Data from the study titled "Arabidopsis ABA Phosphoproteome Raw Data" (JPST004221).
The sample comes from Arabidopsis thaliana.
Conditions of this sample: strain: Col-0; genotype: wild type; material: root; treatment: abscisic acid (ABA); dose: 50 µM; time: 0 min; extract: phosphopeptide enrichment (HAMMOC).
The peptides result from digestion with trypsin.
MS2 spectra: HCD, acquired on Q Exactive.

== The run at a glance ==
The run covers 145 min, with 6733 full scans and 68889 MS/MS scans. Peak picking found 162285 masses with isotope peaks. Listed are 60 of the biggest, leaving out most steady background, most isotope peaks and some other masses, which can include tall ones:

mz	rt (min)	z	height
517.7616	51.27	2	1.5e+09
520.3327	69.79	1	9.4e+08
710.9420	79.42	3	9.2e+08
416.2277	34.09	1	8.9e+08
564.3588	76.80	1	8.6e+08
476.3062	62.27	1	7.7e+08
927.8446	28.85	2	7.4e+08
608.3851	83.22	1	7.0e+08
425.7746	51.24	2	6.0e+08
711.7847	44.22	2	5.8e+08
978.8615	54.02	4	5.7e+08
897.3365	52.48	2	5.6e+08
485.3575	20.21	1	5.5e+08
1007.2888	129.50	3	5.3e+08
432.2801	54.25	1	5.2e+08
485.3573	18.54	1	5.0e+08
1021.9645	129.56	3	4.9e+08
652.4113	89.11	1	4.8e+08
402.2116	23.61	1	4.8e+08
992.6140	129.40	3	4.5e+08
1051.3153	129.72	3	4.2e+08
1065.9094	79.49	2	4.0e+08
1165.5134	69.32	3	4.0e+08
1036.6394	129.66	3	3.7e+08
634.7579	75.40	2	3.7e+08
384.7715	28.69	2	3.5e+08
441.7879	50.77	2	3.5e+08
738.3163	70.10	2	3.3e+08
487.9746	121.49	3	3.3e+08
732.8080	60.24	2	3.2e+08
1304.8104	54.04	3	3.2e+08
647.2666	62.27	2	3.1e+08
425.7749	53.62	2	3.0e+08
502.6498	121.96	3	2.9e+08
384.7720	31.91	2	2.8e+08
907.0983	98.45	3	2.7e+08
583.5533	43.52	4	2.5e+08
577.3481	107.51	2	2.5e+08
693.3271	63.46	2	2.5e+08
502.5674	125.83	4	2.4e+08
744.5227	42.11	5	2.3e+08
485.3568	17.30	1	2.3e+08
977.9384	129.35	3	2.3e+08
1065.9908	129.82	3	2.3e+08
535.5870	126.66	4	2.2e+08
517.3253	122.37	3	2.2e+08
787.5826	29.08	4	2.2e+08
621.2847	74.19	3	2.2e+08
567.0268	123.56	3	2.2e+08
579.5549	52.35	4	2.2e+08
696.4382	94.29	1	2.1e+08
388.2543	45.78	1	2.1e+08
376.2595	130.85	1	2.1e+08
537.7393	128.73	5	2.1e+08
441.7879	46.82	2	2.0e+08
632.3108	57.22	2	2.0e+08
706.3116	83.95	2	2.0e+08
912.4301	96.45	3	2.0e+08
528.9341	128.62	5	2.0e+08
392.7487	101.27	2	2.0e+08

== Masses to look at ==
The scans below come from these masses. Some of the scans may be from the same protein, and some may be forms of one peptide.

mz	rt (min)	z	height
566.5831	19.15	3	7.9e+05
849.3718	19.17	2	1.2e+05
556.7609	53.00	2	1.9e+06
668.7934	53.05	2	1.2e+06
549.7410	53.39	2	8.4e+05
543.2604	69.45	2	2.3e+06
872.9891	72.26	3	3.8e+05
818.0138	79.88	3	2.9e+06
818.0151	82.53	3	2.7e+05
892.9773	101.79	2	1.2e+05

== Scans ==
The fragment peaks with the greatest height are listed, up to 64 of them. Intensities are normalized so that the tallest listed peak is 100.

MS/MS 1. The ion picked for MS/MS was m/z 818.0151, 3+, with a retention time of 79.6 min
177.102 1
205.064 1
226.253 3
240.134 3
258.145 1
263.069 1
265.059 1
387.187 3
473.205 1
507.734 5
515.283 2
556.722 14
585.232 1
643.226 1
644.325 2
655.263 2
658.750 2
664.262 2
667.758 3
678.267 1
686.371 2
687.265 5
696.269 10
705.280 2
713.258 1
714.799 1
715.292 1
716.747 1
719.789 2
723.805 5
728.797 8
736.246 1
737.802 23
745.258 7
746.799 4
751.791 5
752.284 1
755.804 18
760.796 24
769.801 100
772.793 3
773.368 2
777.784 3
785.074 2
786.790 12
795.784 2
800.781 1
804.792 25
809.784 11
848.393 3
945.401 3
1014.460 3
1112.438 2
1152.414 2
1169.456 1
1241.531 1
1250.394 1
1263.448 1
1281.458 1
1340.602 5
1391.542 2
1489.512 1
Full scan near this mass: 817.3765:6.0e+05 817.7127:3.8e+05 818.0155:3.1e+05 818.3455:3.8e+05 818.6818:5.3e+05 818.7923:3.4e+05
Peak annotations: 556.722 [y12^2], 1340.602 [b12], 507.734 [y12-H3PO4^2], 1014.460 [y12-H3PO4], 848.393 [y10], 1112.438 [y12], 1241.531 [b11]
Proposed sequence: DKDDISAEYFGVPS(ph)PSGSGSSGGR [low]
Protein: At2g20550 (At2g20550, Q9SIL4), if the peptide is right

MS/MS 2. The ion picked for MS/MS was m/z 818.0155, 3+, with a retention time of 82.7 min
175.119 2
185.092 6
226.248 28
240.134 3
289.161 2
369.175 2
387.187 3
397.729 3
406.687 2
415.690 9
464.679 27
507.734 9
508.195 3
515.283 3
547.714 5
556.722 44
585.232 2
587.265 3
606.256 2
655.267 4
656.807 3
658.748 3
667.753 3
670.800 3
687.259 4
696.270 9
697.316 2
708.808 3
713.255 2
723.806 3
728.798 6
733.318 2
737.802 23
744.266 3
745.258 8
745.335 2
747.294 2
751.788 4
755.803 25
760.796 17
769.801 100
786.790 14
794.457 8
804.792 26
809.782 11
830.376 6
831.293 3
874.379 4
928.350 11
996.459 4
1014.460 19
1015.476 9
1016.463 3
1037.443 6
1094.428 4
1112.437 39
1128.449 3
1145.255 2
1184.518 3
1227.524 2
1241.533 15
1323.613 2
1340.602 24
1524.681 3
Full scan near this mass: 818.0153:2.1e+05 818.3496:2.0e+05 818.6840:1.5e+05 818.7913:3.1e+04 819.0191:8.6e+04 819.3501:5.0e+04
Peak annotations: 556.722 [y12^2], 1112.437 [y12], 464.679 [y10^2], 1340.602 [b12], 1014.460 [y12-H3PO4], 1241.533 [b11], 928.350 [y10], 507.734 [y12-H3PO4^2], 415.690 [y10-H3PO4^2], 185.092 [internal PS], 830.376 [y10-H3PO4], 1037.443 [b9], 547.714 [y12-H2O^2], 1094.428 [y12-H2O], 874.379 [b8], 508.195 [y11^2], 831.293 [y9], 387.187 [internal DISA], 670.800 [b12^2], 1184.518 [b10], 587.265 [b5], 1524.681 [b14], 744.266 [y8], 289.161 [y3], 369.175 [internal PSPS], 745.335 [b7], 733.318 [y9-H3PO4], 175.119 [y1], 606.256 [y13^2]
Proposed sequence: DKDDISAEYFGVPSPSGSGSS(ph)GGR [very low] or DKDDISAEYFGVPSPSGSGS(ph)SGGR [very low] or DKDDISAEYFGVPSPSGS(ph)GSSGGR [very low]
Localization is not certain.
Protein: At2g20550 (At2g20550, Q9SIL4)

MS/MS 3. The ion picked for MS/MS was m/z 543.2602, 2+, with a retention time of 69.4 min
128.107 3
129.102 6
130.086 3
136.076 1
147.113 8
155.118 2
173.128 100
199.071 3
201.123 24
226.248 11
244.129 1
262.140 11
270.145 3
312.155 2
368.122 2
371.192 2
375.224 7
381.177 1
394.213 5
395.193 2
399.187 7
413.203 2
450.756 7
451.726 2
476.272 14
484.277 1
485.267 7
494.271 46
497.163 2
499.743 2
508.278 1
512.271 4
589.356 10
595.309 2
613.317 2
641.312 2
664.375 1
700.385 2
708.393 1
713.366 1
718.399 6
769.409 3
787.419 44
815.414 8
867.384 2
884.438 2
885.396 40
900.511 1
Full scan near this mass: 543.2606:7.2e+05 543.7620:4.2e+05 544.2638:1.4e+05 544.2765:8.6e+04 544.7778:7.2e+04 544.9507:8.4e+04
Peak annotations: 173.128 [a2], 494.271 [prec-H3PO4^2], 787.419 [y7-H3PO4], 885.396 [y7], 201.123 [b2], 476.272 [y4], 262.140 [y2], 589.356 [y5], 147.113 [y1], 375.224 [y3], 450.756 [y8-H3PO4^2], 399.187 [b4-H3PO4], 129.102 [y1-H2O], 718.399 [y6], 394.213 [y7-H3PO4^2], 512.271 [b5-H3PO4], 270.145 [b3-H3PO4], 130.086 [y1-NH3], 613.317 [b6-H3PO4], 368.122 [b3], 499.743 [y8^2], 700.385 [y6-H2O], 867.384 [y7-H2O], 497.163 [b4], 900.511 [y8-H3PO4], 244.129 [y2-H2O]
Proposed sequence: SIS(ph)ELTLDK [very high]
Protein: hypothetical protein (AT9943_LOCUS22015, A0A7G2FFM4)

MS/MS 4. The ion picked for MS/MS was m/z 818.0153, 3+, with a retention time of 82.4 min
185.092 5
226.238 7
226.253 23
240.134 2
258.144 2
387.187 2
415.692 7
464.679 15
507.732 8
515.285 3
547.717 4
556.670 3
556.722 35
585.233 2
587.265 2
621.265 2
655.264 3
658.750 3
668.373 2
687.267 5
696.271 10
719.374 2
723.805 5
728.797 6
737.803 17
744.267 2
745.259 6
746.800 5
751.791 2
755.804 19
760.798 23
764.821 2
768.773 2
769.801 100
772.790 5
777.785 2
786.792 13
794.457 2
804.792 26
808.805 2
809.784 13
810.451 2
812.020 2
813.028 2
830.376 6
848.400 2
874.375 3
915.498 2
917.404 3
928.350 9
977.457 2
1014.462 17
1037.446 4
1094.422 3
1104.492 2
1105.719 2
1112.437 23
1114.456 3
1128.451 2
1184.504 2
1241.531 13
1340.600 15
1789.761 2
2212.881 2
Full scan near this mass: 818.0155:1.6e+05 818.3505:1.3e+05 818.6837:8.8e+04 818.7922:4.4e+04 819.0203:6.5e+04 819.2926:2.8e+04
Peak annotations: 556.722 [y12^2], 1112.437 [y12], 1014.462 [y12-H3PO4], 1340.600 [b12], 464.679 [y10^2], 1241.531 [b11], 928.350 [y10], 507.732 [y12-H3PO4^2], 415.692 [y10-H3PO4^2], 830.376 [y10-H3PO4], 547.717 [y12-H2O^2], 1037.446 [b9], 917.404 [y11-H3PO4], 1094.422 [y12-H2O], 874.375 [b8], 621.265 [b11^2], 1184.504 [b10], 387.187 [internal DISA], 587.265 [b5], 744.267 [y8]
Proposed sequence: DKDDISAEYFGVPSPSGSGSS(ph)GGR [very low] or DKDDISAEYFGVPSPSGSGS(ph)SGGR [very low] or DKDDISAEYFGVPSPSGS(ph)GSSGGR [very low]
Localization is not certain.
Protein: At2g20550 (At2g20550, Q9SIL4)

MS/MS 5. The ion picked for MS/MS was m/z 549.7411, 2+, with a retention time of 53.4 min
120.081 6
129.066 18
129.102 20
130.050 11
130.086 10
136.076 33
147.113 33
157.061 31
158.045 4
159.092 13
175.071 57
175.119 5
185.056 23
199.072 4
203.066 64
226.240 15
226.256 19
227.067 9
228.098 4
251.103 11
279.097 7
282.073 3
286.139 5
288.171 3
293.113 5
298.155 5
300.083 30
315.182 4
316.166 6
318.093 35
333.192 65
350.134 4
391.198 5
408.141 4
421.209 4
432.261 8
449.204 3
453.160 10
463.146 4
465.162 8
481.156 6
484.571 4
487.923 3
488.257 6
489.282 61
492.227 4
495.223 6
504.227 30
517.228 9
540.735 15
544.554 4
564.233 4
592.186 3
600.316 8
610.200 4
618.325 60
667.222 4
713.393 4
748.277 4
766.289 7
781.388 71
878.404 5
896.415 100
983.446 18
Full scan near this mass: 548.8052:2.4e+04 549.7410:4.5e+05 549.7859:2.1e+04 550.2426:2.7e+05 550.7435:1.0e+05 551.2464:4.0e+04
Peak annotations: 896.415 [y7], 781.388 [y6], 333.192 [y2], 203.066 [b2], 489.282 [y4], 618.325 [y5], 175.071 [a2], 318.093 [b3], 136.076 [Y immonium], 147.113 [y1], 300.083 [b3-H2O], 185.056 [b2-H2O], 129.102 [y1-H2O], 983.446 [y8], 540.735 [prec-H2O^2], 159.092 [W immonium], 251.103 [internal DY-CO], 453.160 [a4], 130.086 [y1-NH3], 600.316 [y5-H2O], 432.261 [y3], 465.162 [internal DYEG], 279.097 [internal DY], 766.289 [b7], 316.166 [y2-NH3], 481.156 [b4], 391.198 [y6^2], 293.113 [internal YE], 878.404 [y7-H2O], 286.139 [internal EGV], 463.146 [b4-H2O], 748.277 [b7-H2O], 492.227 [y8^2], 610.200 [b5], 350.134 [internal YEG], 408.141 [internal DYE], 315.182 [y2-H2O], 667.222 [b6], 449.204 [internal YEGV], 592.186 [b5-H2O]
Proposed sequence: N(deam)SDYEGVWK [very high]
Protein: Calnexin homolog 1 (CNX1, P29402)

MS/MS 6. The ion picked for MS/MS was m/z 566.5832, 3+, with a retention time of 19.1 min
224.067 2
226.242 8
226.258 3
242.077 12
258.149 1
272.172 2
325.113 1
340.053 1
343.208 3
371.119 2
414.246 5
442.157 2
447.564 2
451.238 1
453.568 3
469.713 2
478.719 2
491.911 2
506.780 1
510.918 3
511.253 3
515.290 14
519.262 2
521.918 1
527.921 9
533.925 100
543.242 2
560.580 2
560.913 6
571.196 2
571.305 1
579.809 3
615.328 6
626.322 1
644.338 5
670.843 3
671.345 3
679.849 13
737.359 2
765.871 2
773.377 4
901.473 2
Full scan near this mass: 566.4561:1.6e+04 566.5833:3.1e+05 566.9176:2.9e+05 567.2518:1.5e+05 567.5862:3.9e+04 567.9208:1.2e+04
Peak annotations: 533.925 [prec-H3PO4^3], 515.290 [y5], 679.849 [y12^2], 242.077 [b3-H3PO4], 615.328 [y11^2], 560.913 [prec-NH3^3], 414.246 [y4], 644.338 [y6], 773.377 [y7], 453.568 [y12^3], 511.253 [y14^3 M+1], 343.208 [y3], 510.918 [y14^3], 579.809 [y10^2], 671.345 [y12-NH3^2], 670.843 [y12-H2O^2], 560.580 [prec-H2O^3], 491.911 [y13^3], 272.172 [y2], 901.473 [y8], 371.119 [b4-H3PO4], 543.242 [b10-H3PO4^2], 478.719 [b9-H3PO4^2], 442.157 [b5-H3PO4], 737.359 [y13^2], 765.871 [y14^2], 571.196 [b6-H3PO4], 340.053 [b3], 258.149 [y5^2], 451.238 [y8^2], 506.780 [y9-NH3^2], 626.322 [y6-H2O]
Proposed sequence: S(ph)GDEAEKKEETAAPR [very high]
Protein: Calnexin homolog 1 (CNX1, P29402)

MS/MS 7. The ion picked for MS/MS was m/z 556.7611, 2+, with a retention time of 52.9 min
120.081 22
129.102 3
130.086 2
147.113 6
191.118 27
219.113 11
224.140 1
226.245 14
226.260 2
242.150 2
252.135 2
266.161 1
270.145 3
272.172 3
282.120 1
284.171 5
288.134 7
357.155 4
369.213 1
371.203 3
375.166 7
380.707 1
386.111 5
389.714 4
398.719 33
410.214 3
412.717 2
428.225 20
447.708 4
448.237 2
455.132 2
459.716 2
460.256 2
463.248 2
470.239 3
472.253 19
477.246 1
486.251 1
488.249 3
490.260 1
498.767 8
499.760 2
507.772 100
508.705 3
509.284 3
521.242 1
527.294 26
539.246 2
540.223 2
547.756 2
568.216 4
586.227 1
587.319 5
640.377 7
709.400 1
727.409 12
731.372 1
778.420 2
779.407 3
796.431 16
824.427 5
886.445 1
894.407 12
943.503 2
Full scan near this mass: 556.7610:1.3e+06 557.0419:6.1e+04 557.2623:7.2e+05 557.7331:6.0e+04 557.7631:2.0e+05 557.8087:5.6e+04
Peak annotations: 507.772 [prec-H3PO4^2], 398.719 [y8-H3PO4^2], 191.118 [a2], 527.294 [y5], 120.081 [F immonium], 428.225 [y4], 472.253 [y9-H3PO4^2], 796.431 [y8-H3PO4], 727.409 [y7], 894.407 [y8], 219.113 [b2], 640.377 [y6], 288.134 [b3-H3PO4], 375.166 [b4-H3PO4], 147.113 [y1], 284.171 [y2], 587.319 [b6-H3PO4], 386.111 [b3], 447.708 [y8^2], 568.216 [b5-H2O], 488.249 [b5-H3PO4], 371.203 [y3], 410.214 [y4-H2O], 509.284 [y5-H2O], 129.102 [y1-H2O], 943.503 [y9-H3PO4], 130.086 [y1-NH3], 547.756 [prec-H2O^2], 455.132 [b4-H2O], 266.161 [y2-H2O], 521.242 [y9^2], 709.400 [y7-H2O], 731.372 [b8-H3PO4], 282.120 [internal GSH], 586.227 [b5]
Proposed sequence: AFS(ph)SIVGSHK [very high]
Protein: Magnesium transporter MRS2-5 (MRS2-5, Q9ZPR4)

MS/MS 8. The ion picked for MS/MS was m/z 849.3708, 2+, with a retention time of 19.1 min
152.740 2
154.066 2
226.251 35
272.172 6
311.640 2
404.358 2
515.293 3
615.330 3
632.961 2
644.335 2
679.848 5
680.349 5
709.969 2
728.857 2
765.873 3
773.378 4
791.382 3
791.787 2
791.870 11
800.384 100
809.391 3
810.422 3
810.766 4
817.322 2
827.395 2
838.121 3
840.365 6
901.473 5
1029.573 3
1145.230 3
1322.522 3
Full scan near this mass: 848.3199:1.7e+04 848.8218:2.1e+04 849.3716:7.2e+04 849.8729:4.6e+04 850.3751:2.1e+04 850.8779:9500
Same neutral mass as scan 6, at another charge and at about the same time. The peaks in common include that scan's y2, y5, y6, y7, y8, y11^2, y12^2 and y14^2.
Peak annotations: 800.384 [prec-H3PO4^2], 272.172 [y2], 840.365 [prec-H2O^2], 901.473 [y8], 680.349 [y12^2 M+1], 679.848 [y12^2], 773.378 [y7], 515.293 [y5], 1029.573 [y9], 765.873 [y14^2], 615.330 [y11^2], 644.335 [y6], 827.395 [b8-H3PO4]
Proposed sequence: S(ph)GDEAEKKEETAAPR [very high]
Protein: Calnexin homolog 1 (CNX1, P29402)

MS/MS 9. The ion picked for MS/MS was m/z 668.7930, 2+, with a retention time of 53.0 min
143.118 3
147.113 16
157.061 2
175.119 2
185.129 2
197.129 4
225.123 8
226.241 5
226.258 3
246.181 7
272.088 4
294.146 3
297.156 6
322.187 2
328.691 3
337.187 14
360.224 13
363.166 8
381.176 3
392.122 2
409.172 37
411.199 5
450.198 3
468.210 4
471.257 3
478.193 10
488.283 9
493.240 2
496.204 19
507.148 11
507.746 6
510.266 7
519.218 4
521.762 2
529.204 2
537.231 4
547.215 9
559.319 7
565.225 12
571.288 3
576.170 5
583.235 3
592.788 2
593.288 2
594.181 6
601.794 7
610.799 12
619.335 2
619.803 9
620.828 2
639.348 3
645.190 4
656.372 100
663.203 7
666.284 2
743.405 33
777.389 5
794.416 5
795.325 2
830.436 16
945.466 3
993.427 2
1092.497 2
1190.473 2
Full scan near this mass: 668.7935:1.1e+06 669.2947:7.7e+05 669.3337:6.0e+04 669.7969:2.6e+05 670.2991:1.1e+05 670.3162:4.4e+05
Peak annotations: 656.372 [y6], 409.172 [b4-H3PO4], 743.405 [y7], 496.204 [b5-H3PO4], 147.113 [y1], 830.436 [y8], 360.224 [y3], 507.148 [b4], 488.283 [y4], 619.803 [prec-H3PO4^2], 225.123 [b2], 559.319 [y5], 663.203 [b6-H2O], 246.181 [y2], 510.266 [internal PAQNV], 594.181 [b5], 507.746 [y10-H3PO4^2], 297.156 [internal PAQ], 576.170 [b5-H2O], 411.199 [internal PAQN], 197.129 [a2], 294.146 [b3-H3PO4], 639.348 [y6-NH3], 471.257 [y4-NH3], 583.235 [b6-H3PO4], 328.691 [y6^2], 945.466 [y9], 392.122 [b3], 1092.497 [b11-H3PO4], 1190.473 [b11], 993.427 [b10-H3PO4]
Proposed sequence: (pyro)-QLS(ph)DSSPAQNVK [very high]
Protein: WD repeat-containing protein GTS1 (GTS1, Q944S2)

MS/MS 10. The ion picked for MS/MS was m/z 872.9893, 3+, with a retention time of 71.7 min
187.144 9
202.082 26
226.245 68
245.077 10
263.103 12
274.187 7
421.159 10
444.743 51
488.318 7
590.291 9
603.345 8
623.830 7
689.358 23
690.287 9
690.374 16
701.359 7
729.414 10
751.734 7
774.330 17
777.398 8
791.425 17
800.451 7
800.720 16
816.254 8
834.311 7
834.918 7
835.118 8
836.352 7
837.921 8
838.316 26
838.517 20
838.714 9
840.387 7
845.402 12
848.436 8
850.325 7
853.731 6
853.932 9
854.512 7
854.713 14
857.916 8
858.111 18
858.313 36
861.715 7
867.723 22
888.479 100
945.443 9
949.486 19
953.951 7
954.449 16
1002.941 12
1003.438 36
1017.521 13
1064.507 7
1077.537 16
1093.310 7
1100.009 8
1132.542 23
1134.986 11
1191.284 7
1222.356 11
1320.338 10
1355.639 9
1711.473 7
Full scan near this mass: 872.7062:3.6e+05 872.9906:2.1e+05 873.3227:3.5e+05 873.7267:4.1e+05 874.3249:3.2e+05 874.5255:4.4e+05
Peak annotations: 888.479 [y8], 444.743 [y8^2], 1132.542 [y10], 791.425 [y7], 800.720 [b12^2], 690.374 [y6], 1017.521 [y9], 1320.338 [b10-H2O], 603.345 [y5], 816.254 [b13-H3PO4^2], 488.318 [y4], 751.734 [b12-H3PO4^2], 1191.284 [b9-H2O], 1711.473 [b13-H2O], 274.187 [y2]
Proposed sequence: EES(ph)RDS(ph)DDDEFDEPTSDTLVR [high]
Protein: Uncharacterized protein (C24_LOCUS8954, A0A5S9X1S9)

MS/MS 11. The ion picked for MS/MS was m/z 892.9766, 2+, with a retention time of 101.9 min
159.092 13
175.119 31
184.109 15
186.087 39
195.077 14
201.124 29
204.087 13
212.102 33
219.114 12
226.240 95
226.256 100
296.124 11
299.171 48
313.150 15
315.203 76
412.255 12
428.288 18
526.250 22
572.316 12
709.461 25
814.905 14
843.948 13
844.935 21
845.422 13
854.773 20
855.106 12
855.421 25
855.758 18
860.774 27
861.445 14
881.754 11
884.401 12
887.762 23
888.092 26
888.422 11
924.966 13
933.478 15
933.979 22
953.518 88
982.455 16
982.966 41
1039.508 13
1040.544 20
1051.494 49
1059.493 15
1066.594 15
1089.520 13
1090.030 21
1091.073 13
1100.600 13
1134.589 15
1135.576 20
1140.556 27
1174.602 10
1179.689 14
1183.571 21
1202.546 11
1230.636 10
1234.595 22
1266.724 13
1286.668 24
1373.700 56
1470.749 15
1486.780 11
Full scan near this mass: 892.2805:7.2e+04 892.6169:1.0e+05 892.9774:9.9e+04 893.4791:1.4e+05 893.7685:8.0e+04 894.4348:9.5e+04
Peak annotations: 315.203 [y3], 1373.700 [y13], 299.171 [b3], 186.087 [b2], 201.124 [y2-NH3], 709.461 [y7], 1286.668 [y12], 428.288 [y4], 1470.749 [b14], 1100.600 [y10], 412.255 [b4], 1486.780 [y14]
Proposed sequence: ANLLSGEDFEPALIPAK [very high]
Protein: Calnexin homolog 1 (CNX1, P29402)

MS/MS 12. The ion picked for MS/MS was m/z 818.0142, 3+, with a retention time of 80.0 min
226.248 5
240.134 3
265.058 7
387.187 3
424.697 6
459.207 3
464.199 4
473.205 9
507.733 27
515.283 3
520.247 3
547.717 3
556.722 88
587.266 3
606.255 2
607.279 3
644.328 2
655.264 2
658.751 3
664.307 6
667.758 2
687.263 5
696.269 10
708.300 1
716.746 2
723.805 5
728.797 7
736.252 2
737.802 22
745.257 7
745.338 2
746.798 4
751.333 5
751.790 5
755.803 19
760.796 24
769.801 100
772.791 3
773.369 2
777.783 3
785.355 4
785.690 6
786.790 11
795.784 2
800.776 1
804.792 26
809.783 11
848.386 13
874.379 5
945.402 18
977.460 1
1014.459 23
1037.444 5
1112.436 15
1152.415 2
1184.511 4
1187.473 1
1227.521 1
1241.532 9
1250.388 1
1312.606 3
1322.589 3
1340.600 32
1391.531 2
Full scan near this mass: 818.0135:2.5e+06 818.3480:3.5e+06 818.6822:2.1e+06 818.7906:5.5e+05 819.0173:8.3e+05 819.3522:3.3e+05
Peak annotations: 556.722 [y12^2], 1340.600 [b12], 507.733 [y12-H3PO4^2], 1014.459 [y12-H3PO4], 1112.436 [y12], 848.386 [y10], 1241.532 [b11], 265.058 [internal PS(ph)], 785.690 [prec-H3PO4^3 M+1], 424.697 [y10^2], 664.307 [y8], 1037.444 [b9], 874.379 [b8], 751.333 [y9], 785.355 [prec-H3PO4^3], 1184.511 [b10], 587.266 [b5], 547.717 [y12-H2O^2], 520.247 [y6], 387.187 [internal DISA], 1322.589 [b12-H2O], 607.279 [y7], 1312.606 [a12], 459.207 [y11-H3PO4^2], 745.338 [b7], 606.255 [y13^2], 708.300 [y15^2]
Proposed sequence: DKDDISAEYFGVPS(ph)PSGSGSSGGR [very high]
Protein: At2g20550 (At2g20550, Q9SIL4)

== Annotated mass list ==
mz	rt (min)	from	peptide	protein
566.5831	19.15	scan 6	S(ph)GDEAEKKEETAAPR	CNX1
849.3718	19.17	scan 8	S(ph)GDEAEKKEETAAPR	CNX1
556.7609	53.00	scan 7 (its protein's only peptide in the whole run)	AFS(ph)SIVGSHK	MRS2-5 (rests on one peptide)
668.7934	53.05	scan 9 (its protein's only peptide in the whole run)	(pyro)-QLS(ph)DSSPAQNVK	GTS1 (rests on one peptide)
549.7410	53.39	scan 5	N(deam)SDYEGVWK	CNX1
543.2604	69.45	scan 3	SIS(ph)ELTLDK	hypothetical protein (A0A7G2FFM4)
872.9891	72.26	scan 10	EES(ph)RDS(ph)DDDEFDEPTSDTLVR	Uncharacterized protein (A0A5S9X1S9)
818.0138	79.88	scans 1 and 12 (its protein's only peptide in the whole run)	DKDDISAEYFGVPS(ph)PSGSGSSGGR	At2g20550 (Q9SIL4) (rests on one peptide)
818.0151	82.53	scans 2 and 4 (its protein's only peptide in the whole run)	DKDDISAEYFGVPSPSGSGSS(ph)GGR (site uncertain)	At2g20550 (Q9SIL4) (rests on one peptide)
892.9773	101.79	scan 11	ANLLSGEDFEPALIPAK	CNX1

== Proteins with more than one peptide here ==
- Scans 5, 6, 8 and 11: 3 peptides of Calnexin homolog 1 (CNX1, P29402). These scans cover residues 48-56, 205-221 and 508-522 of its 530 residues.